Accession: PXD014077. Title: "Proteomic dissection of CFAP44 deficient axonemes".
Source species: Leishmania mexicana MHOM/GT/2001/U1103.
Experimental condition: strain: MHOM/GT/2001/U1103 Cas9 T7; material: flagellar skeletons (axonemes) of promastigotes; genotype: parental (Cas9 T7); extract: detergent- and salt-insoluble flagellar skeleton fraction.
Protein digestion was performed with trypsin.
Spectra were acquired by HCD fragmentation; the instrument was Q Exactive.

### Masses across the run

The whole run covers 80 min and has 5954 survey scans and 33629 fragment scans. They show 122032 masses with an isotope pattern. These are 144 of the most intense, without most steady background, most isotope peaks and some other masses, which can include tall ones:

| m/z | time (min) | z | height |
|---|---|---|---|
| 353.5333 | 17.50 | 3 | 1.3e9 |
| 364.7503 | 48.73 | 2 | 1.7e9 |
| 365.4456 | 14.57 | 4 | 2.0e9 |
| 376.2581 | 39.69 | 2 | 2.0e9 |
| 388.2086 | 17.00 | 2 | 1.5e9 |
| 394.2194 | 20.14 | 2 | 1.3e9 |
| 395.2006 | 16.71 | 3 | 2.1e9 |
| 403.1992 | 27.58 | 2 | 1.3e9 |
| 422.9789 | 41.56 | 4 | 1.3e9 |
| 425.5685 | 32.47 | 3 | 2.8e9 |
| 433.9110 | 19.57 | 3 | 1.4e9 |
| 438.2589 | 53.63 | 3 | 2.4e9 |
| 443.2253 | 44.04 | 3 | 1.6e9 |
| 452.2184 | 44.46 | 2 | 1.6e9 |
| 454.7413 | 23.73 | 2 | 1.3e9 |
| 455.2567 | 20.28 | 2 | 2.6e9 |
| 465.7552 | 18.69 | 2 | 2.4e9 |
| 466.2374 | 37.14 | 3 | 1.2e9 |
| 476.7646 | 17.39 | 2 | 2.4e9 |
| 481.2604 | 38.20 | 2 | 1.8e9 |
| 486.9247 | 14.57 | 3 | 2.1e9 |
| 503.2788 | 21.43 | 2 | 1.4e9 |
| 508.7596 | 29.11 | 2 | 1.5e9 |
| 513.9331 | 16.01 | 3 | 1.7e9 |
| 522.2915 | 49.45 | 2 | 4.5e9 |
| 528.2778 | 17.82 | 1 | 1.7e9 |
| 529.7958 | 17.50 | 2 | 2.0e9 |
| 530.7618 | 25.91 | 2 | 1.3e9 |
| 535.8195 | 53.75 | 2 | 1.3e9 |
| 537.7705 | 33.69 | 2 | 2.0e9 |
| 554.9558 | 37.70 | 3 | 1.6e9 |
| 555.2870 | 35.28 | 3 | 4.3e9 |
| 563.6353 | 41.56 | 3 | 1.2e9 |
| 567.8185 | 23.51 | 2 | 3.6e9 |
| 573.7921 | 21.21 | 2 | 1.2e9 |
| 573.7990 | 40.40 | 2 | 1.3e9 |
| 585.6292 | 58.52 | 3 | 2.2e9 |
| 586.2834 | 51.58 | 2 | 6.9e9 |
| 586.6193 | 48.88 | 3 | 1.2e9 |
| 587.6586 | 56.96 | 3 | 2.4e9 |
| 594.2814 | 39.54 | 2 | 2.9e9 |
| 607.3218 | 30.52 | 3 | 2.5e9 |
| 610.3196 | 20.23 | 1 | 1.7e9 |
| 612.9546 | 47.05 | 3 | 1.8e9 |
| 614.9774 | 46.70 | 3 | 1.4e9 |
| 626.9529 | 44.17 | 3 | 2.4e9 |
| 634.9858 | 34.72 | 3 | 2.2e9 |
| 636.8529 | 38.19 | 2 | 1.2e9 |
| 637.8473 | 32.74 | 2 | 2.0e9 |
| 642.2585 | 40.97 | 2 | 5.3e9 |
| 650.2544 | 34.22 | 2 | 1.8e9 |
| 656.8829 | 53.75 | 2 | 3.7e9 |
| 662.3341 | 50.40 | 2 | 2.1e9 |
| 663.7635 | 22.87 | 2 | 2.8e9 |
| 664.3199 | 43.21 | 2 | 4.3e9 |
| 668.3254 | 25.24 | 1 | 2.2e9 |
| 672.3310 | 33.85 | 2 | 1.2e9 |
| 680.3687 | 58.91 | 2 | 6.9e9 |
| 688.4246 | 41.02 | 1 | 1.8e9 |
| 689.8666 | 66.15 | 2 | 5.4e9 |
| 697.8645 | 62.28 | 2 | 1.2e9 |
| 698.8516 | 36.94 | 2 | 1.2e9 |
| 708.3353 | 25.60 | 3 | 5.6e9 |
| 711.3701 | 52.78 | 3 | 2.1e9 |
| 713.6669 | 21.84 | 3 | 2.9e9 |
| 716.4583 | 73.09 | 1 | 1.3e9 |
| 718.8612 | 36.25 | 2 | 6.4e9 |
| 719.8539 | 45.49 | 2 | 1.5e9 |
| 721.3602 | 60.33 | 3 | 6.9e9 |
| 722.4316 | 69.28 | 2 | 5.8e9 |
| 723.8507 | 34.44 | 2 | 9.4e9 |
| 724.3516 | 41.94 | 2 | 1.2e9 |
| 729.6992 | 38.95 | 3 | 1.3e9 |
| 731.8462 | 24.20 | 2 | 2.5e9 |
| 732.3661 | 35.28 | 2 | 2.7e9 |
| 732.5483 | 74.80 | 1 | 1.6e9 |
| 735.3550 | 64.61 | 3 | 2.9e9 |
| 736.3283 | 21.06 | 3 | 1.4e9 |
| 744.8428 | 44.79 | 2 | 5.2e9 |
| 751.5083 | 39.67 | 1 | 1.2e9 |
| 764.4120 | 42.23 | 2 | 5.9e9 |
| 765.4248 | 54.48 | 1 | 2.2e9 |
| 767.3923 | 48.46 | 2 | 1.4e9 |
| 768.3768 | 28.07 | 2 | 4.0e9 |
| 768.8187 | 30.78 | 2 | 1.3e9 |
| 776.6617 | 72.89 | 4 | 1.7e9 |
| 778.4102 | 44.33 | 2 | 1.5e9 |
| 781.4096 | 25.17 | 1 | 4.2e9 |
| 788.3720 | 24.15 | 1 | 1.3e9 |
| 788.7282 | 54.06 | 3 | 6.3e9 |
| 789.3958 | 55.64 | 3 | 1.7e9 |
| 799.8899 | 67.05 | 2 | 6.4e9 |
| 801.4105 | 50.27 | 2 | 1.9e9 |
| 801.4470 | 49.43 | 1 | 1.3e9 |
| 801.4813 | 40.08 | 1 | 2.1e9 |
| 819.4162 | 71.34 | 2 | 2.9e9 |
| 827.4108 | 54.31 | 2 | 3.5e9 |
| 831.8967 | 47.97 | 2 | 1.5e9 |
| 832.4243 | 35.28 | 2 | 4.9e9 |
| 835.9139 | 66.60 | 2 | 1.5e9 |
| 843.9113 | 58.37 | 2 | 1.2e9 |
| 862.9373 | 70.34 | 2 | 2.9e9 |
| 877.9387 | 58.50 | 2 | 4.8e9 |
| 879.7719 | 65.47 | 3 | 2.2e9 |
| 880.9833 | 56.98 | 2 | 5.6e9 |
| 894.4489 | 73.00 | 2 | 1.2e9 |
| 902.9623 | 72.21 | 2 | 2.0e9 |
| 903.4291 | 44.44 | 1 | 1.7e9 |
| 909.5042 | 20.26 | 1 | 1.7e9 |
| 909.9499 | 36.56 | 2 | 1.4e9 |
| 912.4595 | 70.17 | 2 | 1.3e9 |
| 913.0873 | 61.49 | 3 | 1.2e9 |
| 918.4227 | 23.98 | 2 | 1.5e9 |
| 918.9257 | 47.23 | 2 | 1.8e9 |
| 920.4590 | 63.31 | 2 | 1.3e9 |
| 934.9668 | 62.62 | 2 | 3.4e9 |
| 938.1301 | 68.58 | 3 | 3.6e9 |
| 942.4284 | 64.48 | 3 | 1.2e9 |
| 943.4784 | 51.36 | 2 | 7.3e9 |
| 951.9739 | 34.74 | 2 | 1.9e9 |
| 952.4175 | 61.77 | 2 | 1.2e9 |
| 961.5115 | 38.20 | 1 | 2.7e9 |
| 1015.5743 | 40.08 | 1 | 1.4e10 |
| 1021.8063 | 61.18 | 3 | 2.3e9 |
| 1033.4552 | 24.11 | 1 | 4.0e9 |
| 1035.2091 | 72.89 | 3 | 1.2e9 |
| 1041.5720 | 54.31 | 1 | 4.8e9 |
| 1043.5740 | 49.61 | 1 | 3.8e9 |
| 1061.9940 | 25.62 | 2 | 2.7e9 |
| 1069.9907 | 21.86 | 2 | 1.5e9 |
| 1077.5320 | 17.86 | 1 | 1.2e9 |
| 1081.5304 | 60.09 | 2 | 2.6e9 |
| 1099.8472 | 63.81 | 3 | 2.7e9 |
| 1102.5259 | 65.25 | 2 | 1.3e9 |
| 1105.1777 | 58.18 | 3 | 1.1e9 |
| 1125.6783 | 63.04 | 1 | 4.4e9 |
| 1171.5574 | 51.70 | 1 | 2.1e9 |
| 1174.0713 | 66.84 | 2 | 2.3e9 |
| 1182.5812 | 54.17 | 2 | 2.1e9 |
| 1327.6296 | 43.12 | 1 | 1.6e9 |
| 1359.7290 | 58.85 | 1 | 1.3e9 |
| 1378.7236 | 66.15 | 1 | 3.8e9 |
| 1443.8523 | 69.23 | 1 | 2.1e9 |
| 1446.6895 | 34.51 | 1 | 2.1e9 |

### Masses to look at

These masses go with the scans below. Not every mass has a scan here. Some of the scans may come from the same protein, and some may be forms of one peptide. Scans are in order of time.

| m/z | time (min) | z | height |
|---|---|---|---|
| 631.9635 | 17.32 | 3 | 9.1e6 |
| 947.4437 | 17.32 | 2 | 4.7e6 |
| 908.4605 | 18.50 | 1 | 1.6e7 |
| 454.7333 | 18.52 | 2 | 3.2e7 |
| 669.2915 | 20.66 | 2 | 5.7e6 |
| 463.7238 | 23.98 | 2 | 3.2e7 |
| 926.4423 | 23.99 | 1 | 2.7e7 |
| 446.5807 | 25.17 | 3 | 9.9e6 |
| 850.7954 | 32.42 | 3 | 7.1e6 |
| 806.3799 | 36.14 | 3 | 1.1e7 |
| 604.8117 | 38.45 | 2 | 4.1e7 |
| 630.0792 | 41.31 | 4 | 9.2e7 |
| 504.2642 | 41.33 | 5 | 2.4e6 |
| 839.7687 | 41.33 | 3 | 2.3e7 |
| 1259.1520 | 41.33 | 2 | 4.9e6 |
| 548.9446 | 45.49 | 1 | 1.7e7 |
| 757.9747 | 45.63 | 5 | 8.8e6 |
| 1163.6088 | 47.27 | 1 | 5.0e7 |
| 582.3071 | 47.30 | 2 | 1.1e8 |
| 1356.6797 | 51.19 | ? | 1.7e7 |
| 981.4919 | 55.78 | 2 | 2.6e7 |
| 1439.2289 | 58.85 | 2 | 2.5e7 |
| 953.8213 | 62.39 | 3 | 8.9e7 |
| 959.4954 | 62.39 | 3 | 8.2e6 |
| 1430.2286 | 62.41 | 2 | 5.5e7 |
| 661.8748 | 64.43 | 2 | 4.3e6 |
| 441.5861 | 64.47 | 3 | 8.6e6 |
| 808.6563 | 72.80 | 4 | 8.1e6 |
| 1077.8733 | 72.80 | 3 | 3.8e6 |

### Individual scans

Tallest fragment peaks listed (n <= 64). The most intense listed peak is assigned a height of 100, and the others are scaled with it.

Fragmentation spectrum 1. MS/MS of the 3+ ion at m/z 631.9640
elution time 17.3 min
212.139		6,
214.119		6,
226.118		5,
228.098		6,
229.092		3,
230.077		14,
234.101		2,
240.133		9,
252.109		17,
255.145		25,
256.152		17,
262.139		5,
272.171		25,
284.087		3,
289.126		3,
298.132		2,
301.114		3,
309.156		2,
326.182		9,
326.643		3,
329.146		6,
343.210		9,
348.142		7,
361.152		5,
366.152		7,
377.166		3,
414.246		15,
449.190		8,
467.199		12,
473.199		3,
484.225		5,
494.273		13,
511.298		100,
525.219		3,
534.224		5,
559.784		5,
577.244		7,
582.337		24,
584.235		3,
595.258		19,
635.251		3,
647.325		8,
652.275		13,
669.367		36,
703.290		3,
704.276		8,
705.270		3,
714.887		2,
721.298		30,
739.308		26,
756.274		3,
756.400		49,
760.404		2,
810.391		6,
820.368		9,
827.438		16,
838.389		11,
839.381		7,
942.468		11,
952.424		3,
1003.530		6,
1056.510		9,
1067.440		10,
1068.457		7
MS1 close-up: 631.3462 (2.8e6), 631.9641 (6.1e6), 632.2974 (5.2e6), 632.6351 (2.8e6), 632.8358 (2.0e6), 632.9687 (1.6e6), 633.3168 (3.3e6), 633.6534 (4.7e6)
Peptide candidates:
* HNNTQGSVNDASSAPAAPR, probability 99%
Protein: Uncharacterized protein (LMXM_22_0380, E9AVM2)
Matched peaks:
ion	m/z
internal VN	214.119
internal NN	229.092
internal ND	230.077
b4++	234.101
internal APA	240.133
b2	252.109
y2-NH3	255.145
y5++	256.152
y2	272.171
b5-H2O++	289.126
b5++	298.132
internal NDA	301.114
y3-NH3	326.182
b6++	326.643
internal VND	329.146
y3	343.210
b3-H2O	348.142
b7-H2O++	361.152
b3	366.152
y4	414.246
b4-H2O	449.190
b4	467.199
y5-NH3	494.273
y5	511.298
b10-H2O++	525.219
b10++	534.224
b5-H2O	577.244
y6	582.337
b5	595.258
b6-NH3	635.251
b6	652.275
y7	669.367
b7-H2O	721.298
b7	739.308
y8	756.400
b8-H2O	820.368
y9	827.438
b8	838.389
y10	942.468
b9	952.424
y11	1056.510
b10	1067.440

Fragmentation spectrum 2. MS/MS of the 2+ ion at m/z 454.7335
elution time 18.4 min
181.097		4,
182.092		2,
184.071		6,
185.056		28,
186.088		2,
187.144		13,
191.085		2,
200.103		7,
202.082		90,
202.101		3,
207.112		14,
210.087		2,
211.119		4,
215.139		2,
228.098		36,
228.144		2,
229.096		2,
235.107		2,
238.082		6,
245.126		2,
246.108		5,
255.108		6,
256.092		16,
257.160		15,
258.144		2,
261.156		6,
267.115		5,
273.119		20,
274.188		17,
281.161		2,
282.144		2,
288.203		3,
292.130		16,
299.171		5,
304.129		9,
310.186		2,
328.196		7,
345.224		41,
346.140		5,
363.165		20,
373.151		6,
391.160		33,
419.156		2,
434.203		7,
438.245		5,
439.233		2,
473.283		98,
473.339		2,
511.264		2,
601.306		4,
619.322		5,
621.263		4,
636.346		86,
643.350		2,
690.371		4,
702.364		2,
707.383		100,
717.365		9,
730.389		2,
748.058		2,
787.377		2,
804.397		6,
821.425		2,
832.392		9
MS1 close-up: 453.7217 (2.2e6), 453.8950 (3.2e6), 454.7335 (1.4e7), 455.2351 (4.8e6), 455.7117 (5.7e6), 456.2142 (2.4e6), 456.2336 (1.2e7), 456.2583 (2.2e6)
Peptide candidates:
* SNAYQAVR, probability 99%
Protein: EF-hand domain-containing protein (LMXM_08_29_1170, E9ALV6)
Matched peaks:
ion	m/z
b2-H2O	184.071
b2-NH3	185.056
internal NA	186.088
internal QA	200.103
b2	202.082
internal AY-CO	207.112
internal AY	235.107
a3	245.126
b3-H2O	255.108
b3-NH3	256.092
y2-NH3	257.160
b3	273.119
y2	274.188
internal YQ	292.130
internal QAV	299.171
y3-NH3	328.196
y3	345.224
internal AYQ	363.165
b4-NH3	419.156
internal AYQA	434.203
y4	473.283
y5-NH3	619.322
y5	636.346
y6	707.383
y7-NH3	804.397
y7	821.425

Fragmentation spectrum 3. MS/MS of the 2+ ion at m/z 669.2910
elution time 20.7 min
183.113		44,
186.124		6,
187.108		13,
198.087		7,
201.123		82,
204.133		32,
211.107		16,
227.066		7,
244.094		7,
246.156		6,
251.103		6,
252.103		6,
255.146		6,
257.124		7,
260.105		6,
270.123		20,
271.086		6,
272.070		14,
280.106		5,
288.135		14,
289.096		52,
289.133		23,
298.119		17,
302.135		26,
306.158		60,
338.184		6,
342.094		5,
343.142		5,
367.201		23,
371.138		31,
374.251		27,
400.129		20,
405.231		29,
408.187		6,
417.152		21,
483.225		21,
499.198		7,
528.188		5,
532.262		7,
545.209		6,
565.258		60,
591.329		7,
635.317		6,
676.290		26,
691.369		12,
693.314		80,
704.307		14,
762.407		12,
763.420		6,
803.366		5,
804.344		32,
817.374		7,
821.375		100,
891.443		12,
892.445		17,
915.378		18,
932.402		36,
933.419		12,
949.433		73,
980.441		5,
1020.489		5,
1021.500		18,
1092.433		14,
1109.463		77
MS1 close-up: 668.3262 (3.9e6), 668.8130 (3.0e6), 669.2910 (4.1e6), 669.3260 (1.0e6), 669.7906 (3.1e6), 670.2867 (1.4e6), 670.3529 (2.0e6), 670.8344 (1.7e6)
Peptide candidates:
* EVC[Carbamidomethyl]QQQC[Carbamidomethyl]VMR, probability 99%
Protein: Symplekin C-terminal domain-containing protein (LMXM_30_2350, E9B235)
Matched peaks:
ion	m/z
a2	201.123
b2-H2O	211.107
internal QQ	257.124
internal VC[Carbamidomethyl]	260.105
internal C[Carbamidomethyl]Q	289.096
y2-NH3	289.133
y2	306.158
b3-H2O	371.138
y3	405.231
internal C[Carbamidomethyl]QQ	417.152
b4-H2O	499.198
internal C[Carbamidomethyl]QQQ	545.209
y4	565.258
y5-NH3	676.290
y5	693.314
y6-NH3	804.344
y6	821.375
y7-NH3	932.402
y7	949.433
y8-NH3	1092.433
y8	1109.463

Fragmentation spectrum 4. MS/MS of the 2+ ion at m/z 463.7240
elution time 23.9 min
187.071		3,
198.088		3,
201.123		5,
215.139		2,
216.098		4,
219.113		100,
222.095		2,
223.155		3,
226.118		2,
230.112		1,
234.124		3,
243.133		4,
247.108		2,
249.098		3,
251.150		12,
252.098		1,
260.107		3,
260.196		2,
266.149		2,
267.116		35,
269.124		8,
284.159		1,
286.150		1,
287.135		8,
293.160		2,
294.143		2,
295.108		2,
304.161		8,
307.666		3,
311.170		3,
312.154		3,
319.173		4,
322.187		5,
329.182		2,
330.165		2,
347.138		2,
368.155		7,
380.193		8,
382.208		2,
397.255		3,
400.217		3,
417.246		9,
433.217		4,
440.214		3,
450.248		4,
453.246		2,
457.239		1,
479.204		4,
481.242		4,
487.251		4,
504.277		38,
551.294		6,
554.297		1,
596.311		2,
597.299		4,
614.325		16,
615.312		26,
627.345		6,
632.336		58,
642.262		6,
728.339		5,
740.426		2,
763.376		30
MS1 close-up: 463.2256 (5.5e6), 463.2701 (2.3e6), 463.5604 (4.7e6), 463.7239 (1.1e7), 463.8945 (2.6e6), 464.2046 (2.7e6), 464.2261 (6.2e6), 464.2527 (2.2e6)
Peptide candidates:
* YMQSLER, probability 99%
Protein: EF-hand domain-containing protein (LMXM_08_29_1170, E9ALV6)
Matched peaks:
ion	m/z
internal QS-H2O	198.088
internal SL	201.123
internal LE-CO	215.139
internal QS	216.098
internal LE	243.133
internal MQ	260.107
a2	267.116
y2-H2O	286.150
y2-NH3	287.135
b2	295.108
y2	304.161
y5-H2O++	307.666
internal QSL-H2O	311.170
internal SLE-H2O	312.154
internal QSL	329.182
internal SLE	330.165
internal MQS	347.138
y3-NH3	400.217
y3	417.246
y4-NH3	487.251
y4	504.277
y5-H2O	614.325
y5-NH3	615.312
y5	632.336
y6	763.376

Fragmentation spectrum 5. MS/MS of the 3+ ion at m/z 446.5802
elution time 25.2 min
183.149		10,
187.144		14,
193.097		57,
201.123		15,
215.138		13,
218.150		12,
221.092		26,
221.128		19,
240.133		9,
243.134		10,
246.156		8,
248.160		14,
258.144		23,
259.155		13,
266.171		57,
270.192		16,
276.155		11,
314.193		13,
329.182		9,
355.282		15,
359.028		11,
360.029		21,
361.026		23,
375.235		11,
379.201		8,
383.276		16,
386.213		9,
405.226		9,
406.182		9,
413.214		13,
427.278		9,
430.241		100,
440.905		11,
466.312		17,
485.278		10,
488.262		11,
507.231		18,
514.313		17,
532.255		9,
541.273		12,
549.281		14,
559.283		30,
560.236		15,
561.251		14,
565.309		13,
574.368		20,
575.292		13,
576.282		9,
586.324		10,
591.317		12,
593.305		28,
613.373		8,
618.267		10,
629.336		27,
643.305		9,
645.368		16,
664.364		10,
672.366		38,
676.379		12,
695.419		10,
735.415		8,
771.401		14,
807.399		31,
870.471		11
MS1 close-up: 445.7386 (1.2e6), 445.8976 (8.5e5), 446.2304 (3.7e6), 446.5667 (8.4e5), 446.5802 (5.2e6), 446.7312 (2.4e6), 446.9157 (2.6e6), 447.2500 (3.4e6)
Peptide candidates:
* RFTTSVDSLRR, probability 90%
Protein: Symplekin C-terminal domain-containing protein (LMXM_30_2350, E9B235)
Matched peaks:
ion	m/z
y4++	266.171
y2-NH3	314.193
b3	405.226
y3-NH3	427.278
prec-NH3+++	440.905
b4-H2O	488.262
y4-NH3	514.313
a5	565.309
b5-H2O	575.292
b5-NH3	576.282
y10++	591.317
b5	593.305
y5-NH3	629.336
b7	807.399

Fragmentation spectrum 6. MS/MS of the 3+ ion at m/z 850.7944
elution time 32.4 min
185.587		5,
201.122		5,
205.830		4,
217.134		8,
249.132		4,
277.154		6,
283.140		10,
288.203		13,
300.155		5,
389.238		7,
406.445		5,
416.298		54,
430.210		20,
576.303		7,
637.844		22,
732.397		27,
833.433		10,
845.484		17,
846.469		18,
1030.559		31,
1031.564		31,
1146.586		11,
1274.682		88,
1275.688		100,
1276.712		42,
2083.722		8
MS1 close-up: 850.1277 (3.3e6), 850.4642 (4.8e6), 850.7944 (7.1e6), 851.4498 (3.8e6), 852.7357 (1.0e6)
Peptide candidates: unidentified

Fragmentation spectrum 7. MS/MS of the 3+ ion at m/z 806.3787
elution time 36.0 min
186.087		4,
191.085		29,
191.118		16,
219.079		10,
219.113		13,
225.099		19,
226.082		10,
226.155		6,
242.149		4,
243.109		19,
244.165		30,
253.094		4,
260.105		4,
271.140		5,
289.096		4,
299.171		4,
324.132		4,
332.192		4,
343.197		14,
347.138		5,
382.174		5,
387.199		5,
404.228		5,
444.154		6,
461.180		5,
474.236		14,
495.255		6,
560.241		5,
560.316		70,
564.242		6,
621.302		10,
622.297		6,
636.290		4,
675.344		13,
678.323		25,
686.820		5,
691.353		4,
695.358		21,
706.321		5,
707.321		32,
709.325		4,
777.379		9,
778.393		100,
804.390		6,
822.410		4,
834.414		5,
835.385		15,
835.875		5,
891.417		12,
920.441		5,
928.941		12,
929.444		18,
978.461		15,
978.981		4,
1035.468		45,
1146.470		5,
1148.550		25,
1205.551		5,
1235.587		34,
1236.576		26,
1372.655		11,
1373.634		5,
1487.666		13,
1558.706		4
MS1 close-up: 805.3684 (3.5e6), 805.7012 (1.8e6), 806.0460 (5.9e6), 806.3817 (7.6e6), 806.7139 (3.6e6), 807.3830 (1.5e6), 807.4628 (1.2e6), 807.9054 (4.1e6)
Peptide candidates:
* SMQNVGLQADHSLGSSEDGVTQR with an M+1 precursor, probability 99%
Protein: Uncharacterized protein (LMXM_22_0380, E9AVM2)
Matched peaks:
ion	m/z
a2	191.085
b2	219.079
internal HS	225.099
internal LQ	242.149
internal QN	243.109
internal DH	253.094
internal MQ	260.105
internal NVG	271.140
internal GLQ	299.171
internal ADH	324.132
b3	347.138
y3-NH3	387.199
y3	404.228
b4-NH3	444.154
b4	461.180
b5	560.241
y5	560.316
y6	675.344
y13-NH3++	678.323
y13++	686.820
y7	804.390
y16-NH3++	835.385
y8	891.417
y18-NH3++	920.441
y18++	928.941
b9	929.444
y9	978.461
y10	1035.468
y11	1148.550
y12	1235.587
y13	1372.655
y14	1487.666
y15	1558.706

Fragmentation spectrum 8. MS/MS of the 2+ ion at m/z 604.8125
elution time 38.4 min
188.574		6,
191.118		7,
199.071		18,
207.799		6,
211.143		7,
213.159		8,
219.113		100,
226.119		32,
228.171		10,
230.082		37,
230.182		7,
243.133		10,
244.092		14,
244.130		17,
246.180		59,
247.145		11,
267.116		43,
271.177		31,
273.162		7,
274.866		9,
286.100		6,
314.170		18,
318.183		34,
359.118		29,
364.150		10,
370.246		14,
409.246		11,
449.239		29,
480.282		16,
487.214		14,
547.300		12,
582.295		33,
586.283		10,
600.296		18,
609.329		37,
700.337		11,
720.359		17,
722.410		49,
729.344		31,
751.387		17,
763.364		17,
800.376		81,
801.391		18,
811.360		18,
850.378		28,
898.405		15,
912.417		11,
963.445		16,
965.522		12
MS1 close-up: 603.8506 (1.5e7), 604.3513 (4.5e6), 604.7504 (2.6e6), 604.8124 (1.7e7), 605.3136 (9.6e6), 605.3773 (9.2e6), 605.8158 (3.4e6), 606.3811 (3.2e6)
Peptide candidates: not identified

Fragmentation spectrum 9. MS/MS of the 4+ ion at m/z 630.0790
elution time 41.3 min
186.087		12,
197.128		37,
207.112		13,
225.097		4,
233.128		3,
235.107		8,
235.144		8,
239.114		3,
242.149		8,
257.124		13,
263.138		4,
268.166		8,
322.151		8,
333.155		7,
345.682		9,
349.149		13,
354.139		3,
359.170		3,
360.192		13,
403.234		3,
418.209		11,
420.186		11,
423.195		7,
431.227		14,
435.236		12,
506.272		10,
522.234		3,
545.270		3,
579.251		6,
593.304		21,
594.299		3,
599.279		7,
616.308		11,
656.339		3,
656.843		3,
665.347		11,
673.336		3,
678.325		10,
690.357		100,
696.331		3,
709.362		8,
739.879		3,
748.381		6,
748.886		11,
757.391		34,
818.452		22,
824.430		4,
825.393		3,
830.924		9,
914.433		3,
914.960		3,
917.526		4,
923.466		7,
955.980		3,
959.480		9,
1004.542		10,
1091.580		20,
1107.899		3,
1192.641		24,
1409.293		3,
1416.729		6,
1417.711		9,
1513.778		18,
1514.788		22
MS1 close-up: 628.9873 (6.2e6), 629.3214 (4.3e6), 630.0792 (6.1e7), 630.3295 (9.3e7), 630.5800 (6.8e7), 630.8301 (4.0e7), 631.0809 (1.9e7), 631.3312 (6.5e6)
Peptide candidates:
* AVAPVYANAFPSHTSSVKPSAPYR, probability 99%
Protein: EF-hand domain-containing protein (LMXM_08_29_1170, E9ALV6)
Matched peaks:
ion	m/z
internal AN	186.087
internal PV	197.128
internal YA-CO	207.112
internal SH	225.097
internal YA	235.107
internal VY-CO	235.144
internal HT	239.114
b3	242.149
internal ANA	257.124
internal VY	263.138
internal VAP	268.166
internal PSH	322.151
internal NAF	333.155
y6++	345.682
internal YAN	349.149
internal PVY	360.192
y3-NH3	418.209
internal YANA	420.186
internal APVY	431.227
y3	435.236
y4	506.272
internal PVYAN	545.270
y5	593.304
internal PVYANA	616.308
y12-H2O++	656.339
y12-NH3++	656.843
y12++	665.347
y6-NH3	673.336
y6	690.357
y14-NH3++	748.886
y14++	757.391
y7	818.452
y15++	830.924
y17-NH3++	914.960
y8	917.526
y17++	923.466
y9	1004.542
y10	1091.580
y11	1192.641
y13	1416.729
y14	1513.778
y14 isotope	1514.788

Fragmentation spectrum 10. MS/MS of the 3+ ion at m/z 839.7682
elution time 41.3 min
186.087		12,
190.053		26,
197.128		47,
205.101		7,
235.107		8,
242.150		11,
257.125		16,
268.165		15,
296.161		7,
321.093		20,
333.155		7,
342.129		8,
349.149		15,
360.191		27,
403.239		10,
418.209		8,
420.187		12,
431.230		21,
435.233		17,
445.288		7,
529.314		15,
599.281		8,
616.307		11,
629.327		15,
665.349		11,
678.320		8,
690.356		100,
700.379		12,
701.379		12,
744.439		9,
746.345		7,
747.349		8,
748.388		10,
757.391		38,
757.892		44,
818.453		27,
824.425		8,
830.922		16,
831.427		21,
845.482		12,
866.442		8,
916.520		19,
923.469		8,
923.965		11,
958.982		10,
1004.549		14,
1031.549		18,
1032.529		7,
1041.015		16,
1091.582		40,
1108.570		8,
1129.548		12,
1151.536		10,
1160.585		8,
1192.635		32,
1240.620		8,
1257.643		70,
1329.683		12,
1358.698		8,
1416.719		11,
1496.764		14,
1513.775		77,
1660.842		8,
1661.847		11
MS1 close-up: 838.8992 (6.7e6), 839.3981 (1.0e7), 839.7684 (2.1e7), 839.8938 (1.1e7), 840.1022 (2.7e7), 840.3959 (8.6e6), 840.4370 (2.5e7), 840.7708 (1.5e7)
Same neutral mass as scan 9, in a different charge state and at about the same time. Recurring here: scan 9's y10, y11, y12++, y13, y14, y14++, y15++ and y17++.
Peptide candidates:
* AVAPVYANAFPSHTSSVKPSAPYR, probability 99%
Protein: EF-hand domain-containing protein (LMXM_08_29_1170, E9ALV6)
Matched peaks:
ion	m/z
internal AN	186.087
internal PV	197.128
internal YA	235.107
b3	242.150
internal ANA	257.125
internal VAP	268.165
internal NAF	333.155
internal YAN	349.149
internal PVY	360.191
y3-NH3	418.209
internal YANA	420.187
internal APVY	431.230
y3	435.233
internal PVYANA	616.307
y12++	665.349
y6	690.356
y14-H2O++	748.388
y14++	757.391
y14++ isotope	757.892
y7	818.453
y15++	830.922
y15++ isotope	831.427
y16++	866.442
y17++	923.469
y17++ isotope	923.965
y18++	958.982
y9	1004.549
y10	1091.582
y11	1192.635
y12	1329.683
y13	1416.719
y14	1513.775
y15	1660.842
y15 isotope	1661.847

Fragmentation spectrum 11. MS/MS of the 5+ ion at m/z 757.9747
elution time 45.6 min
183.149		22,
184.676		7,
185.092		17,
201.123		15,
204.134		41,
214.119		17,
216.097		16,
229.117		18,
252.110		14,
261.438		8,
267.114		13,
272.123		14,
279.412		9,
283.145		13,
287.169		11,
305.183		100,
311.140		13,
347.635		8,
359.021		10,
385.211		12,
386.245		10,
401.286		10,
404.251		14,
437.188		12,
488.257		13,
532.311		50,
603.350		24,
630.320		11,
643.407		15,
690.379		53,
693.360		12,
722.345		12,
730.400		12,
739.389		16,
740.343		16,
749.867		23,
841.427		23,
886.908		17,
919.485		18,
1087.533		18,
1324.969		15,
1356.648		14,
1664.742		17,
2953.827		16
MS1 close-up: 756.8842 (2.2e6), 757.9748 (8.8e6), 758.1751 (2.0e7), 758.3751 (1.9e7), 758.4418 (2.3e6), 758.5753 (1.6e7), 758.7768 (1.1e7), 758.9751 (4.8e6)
Peptide candidates:
* LPSSMLSHPLHGGAVGGTTGGVLDGMHNGEQTSAGAVTGK, probability 90%
Protein: Symplekin C-terminal domain-containing protein (LMXM_30_2350, E9B235)
Matched peaks:
ion	m/z
a2	183.149
internal PS	185.092
internal LS	201.123
y2	204.134
internal VGG	214.119
internal GGT	216.097
internal LD	229.117
internal HN	252.110
internal PSS	272.123
y3-H2O	287.169
y3	305.183
b4	385.211
y4-H2O	386.245
y4	404.251
y6	532.311
y7	603.350
y8	690.379
b14++	693.360
b18-H2O++	841.427
y18++	886.908
y10	919.485
y12-H2O	1087.533
y14	1356.648

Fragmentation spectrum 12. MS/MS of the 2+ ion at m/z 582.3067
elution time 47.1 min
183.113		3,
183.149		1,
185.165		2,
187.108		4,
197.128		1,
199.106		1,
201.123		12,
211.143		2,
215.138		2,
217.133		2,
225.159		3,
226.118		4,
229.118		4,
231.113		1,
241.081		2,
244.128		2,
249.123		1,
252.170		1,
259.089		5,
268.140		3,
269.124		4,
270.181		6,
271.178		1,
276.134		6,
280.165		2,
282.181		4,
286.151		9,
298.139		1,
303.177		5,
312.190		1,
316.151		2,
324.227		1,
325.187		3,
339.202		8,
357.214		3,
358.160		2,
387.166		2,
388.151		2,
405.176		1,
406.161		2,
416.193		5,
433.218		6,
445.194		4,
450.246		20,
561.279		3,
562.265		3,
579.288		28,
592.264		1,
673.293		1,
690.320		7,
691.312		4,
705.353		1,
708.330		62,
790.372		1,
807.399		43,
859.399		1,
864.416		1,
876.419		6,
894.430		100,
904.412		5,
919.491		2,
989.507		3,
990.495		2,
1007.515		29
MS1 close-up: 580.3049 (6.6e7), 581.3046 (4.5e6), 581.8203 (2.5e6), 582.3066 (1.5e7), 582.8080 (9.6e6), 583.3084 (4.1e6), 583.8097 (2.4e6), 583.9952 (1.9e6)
Peptide candidates:
* GVLSVEEFQR, probability 99%
Protein: EF-hand domain-containing protein (LMXM_08_29_1170, E9ALV6)
Matched peaks:
ion	m/z
internal LS-H2O	183.113
internal SV	187.108
internal LS	201.123
internal VE	229.118
b3-H2O	252.170
b3	270.181
internal FQ	276.134
y2-NH3	286.151
internal SVE-H2O	298.139
y2	303.177
internal SVE	316.151
b4-H2O	339.202
b4	357.214
internal VEE	358.160
internal EFQ-H2O	387.166
internal EEF-H2O	388.151
internal EFQ	405.176
internal EEF	406.161
y3-NH3	433.218
internal SVEE	445.194
y3	450.246
y4-H2O	561.279
y4-NH3	562.265
y4	579.288
y5-H2O	690.320
y5	708.330
y6-NH3	790.372
y6	807.399
y7-H2O	876.419
y7	894.430
y8-NH3	990.495
y8	1007.515

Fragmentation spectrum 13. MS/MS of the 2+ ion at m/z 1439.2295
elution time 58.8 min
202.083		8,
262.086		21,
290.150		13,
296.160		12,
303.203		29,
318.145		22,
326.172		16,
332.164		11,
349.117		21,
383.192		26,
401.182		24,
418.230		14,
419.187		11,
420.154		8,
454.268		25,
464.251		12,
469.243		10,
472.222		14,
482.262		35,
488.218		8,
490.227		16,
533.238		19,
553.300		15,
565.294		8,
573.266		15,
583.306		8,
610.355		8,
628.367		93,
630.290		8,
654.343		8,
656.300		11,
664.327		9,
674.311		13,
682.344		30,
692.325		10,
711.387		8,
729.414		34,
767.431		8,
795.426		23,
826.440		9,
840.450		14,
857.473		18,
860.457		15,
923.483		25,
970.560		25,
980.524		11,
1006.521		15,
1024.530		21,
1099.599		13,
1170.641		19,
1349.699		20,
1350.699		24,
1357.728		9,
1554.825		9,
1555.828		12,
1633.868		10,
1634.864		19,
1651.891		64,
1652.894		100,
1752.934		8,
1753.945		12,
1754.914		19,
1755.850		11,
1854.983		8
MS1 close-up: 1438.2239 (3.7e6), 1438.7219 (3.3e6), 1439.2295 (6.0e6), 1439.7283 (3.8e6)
Peptide candidates:
* LAM[Oxidation]NSPGYTATTPPTSVAELQTPLDGVK with an M+2 precursor, probability 99%
Protein: EF-hand domain-containing protein (LMXM_08_29_1170, E9ALV6)
Matched peaks:
ion	m/z
internal TPP	296.160
y3	303.203
internal PGY	318.145
internal PLD	326.172
b3	332.164
internal M[Oxidation]NS	349.117
internal PPTS	383.192
y4	418.230
internal AM[Oxidation]NS	420.154
b5-CH4SO	469.243
internal PPTSV	482.262
internal PGYTA	490.227
b5	533.238
internal PPTSVA	553.300
y6-H2O	610.355
y6	628.367
b6	630.290
y7	729.414
y8-NH3	840.450
y8	857.473
y9	970.560
y10	1099.599
y11	1170.641
y15	1554.825
y15 isotope	1555.828
y16-H2O	1633.868
y16-NH3	1634.864
y16	1651.891
y16 isotope	1652.894
y17	1752.934
y17 isotope	1753.945

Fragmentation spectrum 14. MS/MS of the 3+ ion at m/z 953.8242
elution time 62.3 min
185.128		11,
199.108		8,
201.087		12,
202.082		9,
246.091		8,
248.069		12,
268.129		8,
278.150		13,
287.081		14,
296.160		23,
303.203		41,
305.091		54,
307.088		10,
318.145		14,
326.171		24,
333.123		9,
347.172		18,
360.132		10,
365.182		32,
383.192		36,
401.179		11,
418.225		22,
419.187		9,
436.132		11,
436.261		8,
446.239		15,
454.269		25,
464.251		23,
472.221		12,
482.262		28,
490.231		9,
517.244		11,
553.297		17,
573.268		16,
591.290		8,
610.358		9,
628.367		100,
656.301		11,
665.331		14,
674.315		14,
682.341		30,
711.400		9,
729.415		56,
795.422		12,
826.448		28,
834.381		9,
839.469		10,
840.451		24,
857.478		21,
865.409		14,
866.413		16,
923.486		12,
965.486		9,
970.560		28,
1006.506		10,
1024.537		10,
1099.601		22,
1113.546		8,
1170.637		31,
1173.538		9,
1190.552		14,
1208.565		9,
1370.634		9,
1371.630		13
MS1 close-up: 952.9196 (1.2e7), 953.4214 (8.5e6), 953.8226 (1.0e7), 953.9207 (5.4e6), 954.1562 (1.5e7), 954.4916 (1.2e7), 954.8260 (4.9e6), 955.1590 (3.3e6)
Peptide candidates:
* LAMNSPGYTATTPPTSVAELQTPLDGVK, probability 90%
Protein: EF-hand domain-containing protein (LMXM_08_29_1170, E9ALV6)
Matched peaks:
ion	m/z
b2	185.128
internal TPP-H2O	278.150
internal TPP	296.160
y3	303.203
internal PGY	318.145
internal PLD	326.171
internal MNS	333.123
internal PPTS	383.192
y4	418.225
internal PPTSV	482.262
internal PGYTA	490.231
b5	517.244
internal PPTSVA	553.297
y6-H2O	610.358
y6	628.367
y7-H2O	711.400
y7	729.415
y16++	826.448
b8	834.381
y8-H2O	839.469
y8-NH3	840.451
y8	857.478
y9	970.560
y10	1099.601
y11	1170.637
b12-H2O	1190.552
b12	1208.565
Likely co-fragmented peptide: C[Carbamidomethyl]SGMVEEFVAESC[Carbamidomethyl]SAIK, charge 2, m/z 952.42; its peaks: b2 248.069, b3 305.091, b4 436.132, y6 665.331, y8 865.409

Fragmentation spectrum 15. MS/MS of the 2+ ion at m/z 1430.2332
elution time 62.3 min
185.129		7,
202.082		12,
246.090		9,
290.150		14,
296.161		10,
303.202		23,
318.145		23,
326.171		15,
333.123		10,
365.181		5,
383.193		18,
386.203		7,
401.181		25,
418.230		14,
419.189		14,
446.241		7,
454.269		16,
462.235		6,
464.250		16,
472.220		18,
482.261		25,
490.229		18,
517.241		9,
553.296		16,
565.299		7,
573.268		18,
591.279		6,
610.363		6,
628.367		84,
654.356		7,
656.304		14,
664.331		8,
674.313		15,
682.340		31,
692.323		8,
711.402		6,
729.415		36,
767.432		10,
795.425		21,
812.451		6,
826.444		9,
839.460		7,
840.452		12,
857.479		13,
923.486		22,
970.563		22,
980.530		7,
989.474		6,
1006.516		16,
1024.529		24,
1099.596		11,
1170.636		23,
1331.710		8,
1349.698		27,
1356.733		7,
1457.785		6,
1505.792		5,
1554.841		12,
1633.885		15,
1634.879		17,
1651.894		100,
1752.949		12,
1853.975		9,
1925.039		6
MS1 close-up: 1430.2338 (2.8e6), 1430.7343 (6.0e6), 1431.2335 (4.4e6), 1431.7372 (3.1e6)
Same neutral mass as scan 14, in a different charge state and at about the same time. Shared peaks include that scan's y4, y6, y7, y8, y9, y10, y11 and y16++.
Peptide candidates:
* LAMNSPGYTATTPPTSVAELQTPLDGVK, probability 99%
Protein: EF-hand domain-containing protein (LMXM_08_29_1170, E9ALV6)
Matched peaks:
ion	m/z
b2	185.129
internal NS	202.082
internal MN	246.090
internal TPP	296.161
y3	303.202
internal PGY	318.145
internal PLD	326.171
internal MNS	333.123
internal PPTS	383.193
y4	418.230
internal PGYT	419.189
internal PPTSV	482.261
internal PGYTA	490.229
b5	517.241
internal PPTSVA	553.296
internal PGYTAT	591.279
y6-H2O	610.363
y6	628.367
y7-H2O	711.402
y7	729.415
y16++	826.444
y8-H2O	839.460
y8-NH3	840.452
y8	857.479
y9	970.563
y10	1099.596
y11	1170.636
y13	1356.733
y14	1457.785
y15	1554.841
y16-H2O	1633.885
y16-NH3	1634.879
y16	1651.894
y17	1752.949
y18	1853.975
y19	1925.039

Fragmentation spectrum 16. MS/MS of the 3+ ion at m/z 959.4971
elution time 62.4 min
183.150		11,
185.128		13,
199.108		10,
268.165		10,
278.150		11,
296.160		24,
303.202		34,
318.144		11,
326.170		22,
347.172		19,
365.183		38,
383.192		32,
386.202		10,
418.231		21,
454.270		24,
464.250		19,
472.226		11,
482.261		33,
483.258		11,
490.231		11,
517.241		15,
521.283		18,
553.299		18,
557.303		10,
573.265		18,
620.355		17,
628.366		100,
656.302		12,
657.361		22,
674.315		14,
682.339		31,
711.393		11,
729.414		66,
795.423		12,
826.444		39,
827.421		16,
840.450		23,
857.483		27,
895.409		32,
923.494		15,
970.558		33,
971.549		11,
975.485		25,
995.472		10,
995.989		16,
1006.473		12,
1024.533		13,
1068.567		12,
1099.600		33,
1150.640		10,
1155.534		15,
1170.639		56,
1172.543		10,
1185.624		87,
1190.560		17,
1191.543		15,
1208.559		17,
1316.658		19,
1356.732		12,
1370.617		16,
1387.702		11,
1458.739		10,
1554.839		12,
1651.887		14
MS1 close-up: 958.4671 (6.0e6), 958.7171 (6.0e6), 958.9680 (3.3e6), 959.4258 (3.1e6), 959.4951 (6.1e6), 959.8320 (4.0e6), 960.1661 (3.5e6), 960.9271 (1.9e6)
Peptide candidates:
* LAM[Oxidation]NSPGYTATTPPTSVAELQTPLDGVK with an M+1 precursor, probability 65%
* LAMNSP[Oxidation]GYTATTPPTSVAELQTPLDGVK with an M+1 precursor, probability 15%
* LAM[Oxidation]N[Deamidated]SPGYTATTPPTSVAELQTPLDGVK, probability 10%
Protein: EF-hand domain-containing protein (LMXM_08_29_1170, E9ALV6)
Matched peaks under the best match:
ion	m/z
b2	185.128
b3-CH4SO	268.165
internal TPP-H2O	278.150
internal TPP	296.160
y3	303.202
internal PGY	318.144
internal PLD	326.170
internal PPTS	383.192
y4	418.231
internal PPTSV	482.261
internal PGYTA	490.231
internal PPTSVA	553.299
y6	628.366
y7	729.414
y16++	826.444
y8-NH3	840.450
y9	970.558
y10	1099.600
y11	1170.639
y13	1356.732
y15	1554.839
y16	1651.887

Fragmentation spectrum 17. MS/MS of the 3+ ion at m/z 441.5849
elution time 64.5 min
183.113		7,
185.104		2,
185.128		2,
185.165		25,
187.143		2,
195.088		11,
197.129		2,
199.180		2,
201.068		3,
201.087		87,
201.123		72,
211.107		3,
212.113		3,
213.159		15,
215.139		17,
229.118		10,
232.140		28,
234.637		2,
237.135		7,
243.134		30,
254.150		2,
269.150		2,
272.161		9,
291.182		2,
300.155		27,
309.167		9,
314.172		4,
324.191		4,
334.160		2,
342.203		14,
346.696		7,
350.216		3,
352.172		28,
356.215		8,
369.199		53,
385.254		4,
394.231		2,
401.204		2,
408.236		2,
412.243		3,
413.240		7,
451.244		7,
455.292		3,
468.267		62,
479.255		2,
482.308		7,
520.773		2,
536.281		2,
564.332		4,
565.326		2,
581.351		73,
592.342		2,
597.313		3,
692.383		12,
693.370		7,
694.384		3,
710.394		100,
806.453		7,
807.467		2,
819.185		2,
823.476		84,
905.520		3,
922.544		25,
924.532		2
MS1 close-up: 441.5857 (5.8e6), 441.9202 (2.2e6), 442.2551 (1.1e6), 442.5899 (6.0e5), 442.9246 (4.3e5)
Peptide candidates:
* SLAEVLELVHGR, probability 99%
Protein: Symplekin C-terminal domain-containing protein (LMXM_30_2350, E9B235)
Matched peaks:
ion	m/z
b2-H2O	183.113
y3++	185.104
internal LA	185.128
internal VL-CO	185.165
internal HG	195.088
internal AE	201.087
b2	201.123
internal EV-H2O	211.107
internal VL	213.159
internal LE-CO	215.139
internal EV	229.118
y2	232.140
y4++	234.637
internal VH	237.135
internal LE	243.134
b3-H2O	254.150
b3	272.161
y5++	291.182
internal AEV	300.155
internal LAE	314.172
internal EVL-H2O	324.191
internal EVL	342.203
y6-H2O++	346.696
internal LVH	350.216
y3-NH3	352.172
internal LEL	356.215
y3	369.199
b4	401.204
y7++	412.243
internal LAEV	413.240
y4-NH3	451.244
y4	468.267
y5	581.351
y6-H2O	692.383
y6-NH3	693.370
y6	710.394
y7-NH3	806.453
y7	823.476
y8-NH3	905.520
y8	922.544

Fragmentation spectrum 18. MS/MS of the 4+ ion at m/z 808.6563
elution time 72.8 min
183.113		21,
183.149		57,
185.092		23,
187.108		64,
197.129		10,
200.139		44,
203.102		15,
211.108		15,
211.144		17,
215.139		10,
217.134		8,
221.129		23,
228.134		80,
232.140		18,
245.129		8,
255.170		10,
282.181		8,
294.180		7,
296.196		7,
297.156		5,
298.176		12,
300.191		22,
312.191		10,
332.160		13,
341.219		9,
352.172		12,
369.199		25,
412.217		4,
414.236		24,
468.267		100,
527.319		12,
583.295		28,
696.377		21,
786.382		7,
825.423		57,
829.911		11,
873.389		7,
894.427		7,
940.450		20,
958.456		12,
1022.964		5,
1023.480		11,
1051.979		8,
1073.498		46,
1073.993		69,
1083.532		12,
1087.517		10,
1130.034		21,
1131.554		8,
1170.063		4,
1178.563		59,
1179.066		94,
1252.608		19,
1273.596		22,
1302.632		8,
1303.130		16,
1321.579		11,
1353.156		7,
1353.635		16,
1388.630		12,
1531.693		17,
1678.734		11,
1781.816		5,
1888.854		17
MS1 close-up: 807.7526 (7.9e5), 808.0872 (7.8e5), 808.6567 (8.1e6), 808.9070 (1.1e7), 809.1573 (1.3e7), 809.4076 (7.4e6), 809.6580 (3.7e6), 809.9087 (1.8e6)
Peptide candidates:
* SVLNITTFPITEEELRDWFDELDVHGR, probability 99%
Protein: EF-hand domain-containing protein (LMXM_08_29_1170, E9ALV6)
Matched peaks:
ion	m/z
internal PI-CO	183.149
internal TT-H2O	185.092
b2	187.108
internal IT-H2O	197.129
internal LN-CO	200.139
internal TT	203.102
internal PI	211.144
internal IT	215.139
internal FP-CO	217.134
internal LN	228.134
y2	232.140
internal FP	245.129
b3-H2O	282.181
internal PIT-H2O	294.180
b3	300.191
internal PIT	312.191
internal LNI	341.219
y3-NH3	352.172
y3	369.199
b4	414.236
y4	468.267
b5	527.319
y5	583.295
y6	696.377
y7	825.423
y8	940.450
y15++	958.456
y16++	1022.964
y17++	1073.498
y17++ isotope	1073.993
y9	1087.517
y18++	1130.034
y19-NH3++	1170.063
y19++	1178.563
y19++ isotope	1179.066
y10	1273.596
y21++	1302.632
y21++ isotope	1303.130
y22++	1353.156
y11	1388.630

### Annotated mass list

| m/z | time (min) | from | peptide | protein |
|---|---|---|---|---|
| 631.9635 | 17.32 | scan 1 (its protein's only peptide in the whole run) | HNNTQGSVNDASSAPAAPR | Uncharacterized protein (E9AVM2) (rests on one peptide) |
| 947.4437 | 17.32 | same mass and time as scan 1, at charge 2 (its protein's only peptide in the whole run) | HNNTQGSVNDASSAPAAPR | Uncharacterized protein (E9AVM2) (rests on one peptide) |
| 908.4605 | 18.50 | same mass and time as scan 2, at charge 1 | SNAYQAVR | EF-hand domain-containing protein (E9ALV6) |
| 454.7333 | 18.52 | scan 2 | SNAYQAVR | EF-hand domain-containing protein (E9ALV6) |
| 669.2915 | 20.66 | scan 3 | EVC[Carbamidomethyl]QQQC[Carbamidomethyl]VMR | Symplekin C-terminal domain-containing protein (E9B235) |
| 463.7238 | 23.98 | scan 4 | YMQSLER | EF-hand domain-containing protein (E9ALV6) |
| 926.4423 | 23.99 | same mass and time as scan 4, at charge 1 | YMQSLER | EF-hand domain-containing protein (E9ALV6) |
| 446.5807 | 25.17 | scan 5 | RFTTSVDSLRR | Symplekin C-terminal domain-containing protein (E9B235) |
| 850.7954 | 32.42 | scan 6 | not assigned | - |
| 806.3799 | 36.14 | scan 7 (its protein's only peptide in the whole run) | SMQNVGLQADHSLGSSEDGVTQR with an M+1 precursor | Uncharacterized protein (E9AVM2) (rests on one peptide) |
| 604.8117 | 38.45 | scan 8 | not assigned | - |
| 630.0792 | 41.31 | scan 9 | AVAPVYANAFPSHTSSVKPSAPYR | EF-hand domain-containing protein (E9ALV6) |
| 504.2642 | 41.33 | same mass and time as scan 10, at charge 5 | AVAPVYANAFPSHTSSVKPSAPYR | EF-hand domain-containing protein (E9ALV6) |
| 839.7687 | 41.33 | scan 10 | AVAPVYANAFPSHTSSVKPSAPYR | EF-hand domain-containing protein (E9ALV6) |
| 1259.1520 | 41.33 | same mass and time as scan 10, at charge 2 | AVAPVYANAFPSHTSSVKPSAPYR | EF-hand domain-containing protein (E9ALV6) |
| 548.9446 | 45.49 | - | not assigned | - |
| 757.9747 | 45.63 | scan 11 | LPSSMLSHPLHGGAVGGTTGGVLDGMHNGEQTSAGAVTGK | Symplekin C-terminal domain-containing protein (E9B235) |
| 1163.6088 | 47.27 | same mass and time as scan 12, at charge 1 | GVLSVEEFQR | EF-hand domain-containing protein (E9ALV6) |
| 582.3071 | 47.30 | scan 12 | GVLSVEEFQR | EF-hand domain-containing protein (E9ALV6) |
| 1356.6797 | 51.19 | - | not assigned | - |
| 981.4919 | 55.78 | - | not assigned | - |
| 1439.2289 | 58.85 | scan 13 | LAM[Oxidation]NSPGYTATTPPTSVAELQTPLDGVK with an M+2 precursor | EF-hand domain-containing protein (E9ALV6) |
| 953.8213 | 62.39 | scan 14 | LAMNSPGYTATTPPTSVAELQTPLDGVK | EF-hand domain-containing protein (E9ALV6) |
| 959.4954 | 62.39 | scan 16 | LAM[Oxidation]NSPGYTATTPPTSVAELQTPLDGVK with an M+1 precursor (modification uncertain) | EF-hand domain-containing protein (E9ALV6) |
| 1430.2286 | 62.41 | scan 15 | LAMNSPGYTATTPPTSVAELQTPLDGVK | EF-hand domain-containing protein (E9ALV6) |
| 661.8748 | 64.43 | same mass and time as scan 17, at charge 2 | SLAEVLELVHGR | Symplekin C-terminal domain-containing protein (E9B235) |
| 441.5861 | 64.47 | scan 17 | SLAEVLELVHGR | Symplekin C-terminal domain-containing protein (E9B235) |
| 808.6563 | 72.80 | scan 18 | SVLNITTFPITEEELRDWFDELDVHGR | EF-hand domain-containing protein (E9ALV6) |
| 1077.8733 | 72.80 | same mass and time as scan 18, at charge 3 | SVLNITTFPITEEELRDWFDELDVHGR | EF-hand domain-containing protein (E9ALV6) |

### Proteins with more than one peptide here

- Scans 1 and 7: 2 peptides of Uncharacterized protein (LMXM_22_0380, E9AVM2). These scans cover residues 656-678 and 706-724 of its 1281 residues.
- Scans 2, 4, 9, 10, 12, 13, 14, 15, 16 and 18: 6 peptides of EF-hand domain-containing protein (LMXM_08_29_1170, E9ALV6). These scans cover residues 221-324 of its 363 residues.
- Scans 3, 5, 11 and 17: 4 peptides of Symplekin C-terminal domain-containing protein (LMXM_30_2350, E9B235). These scans cover residues 149-170, 292-302 and 1395-1434 of its 1594 residues.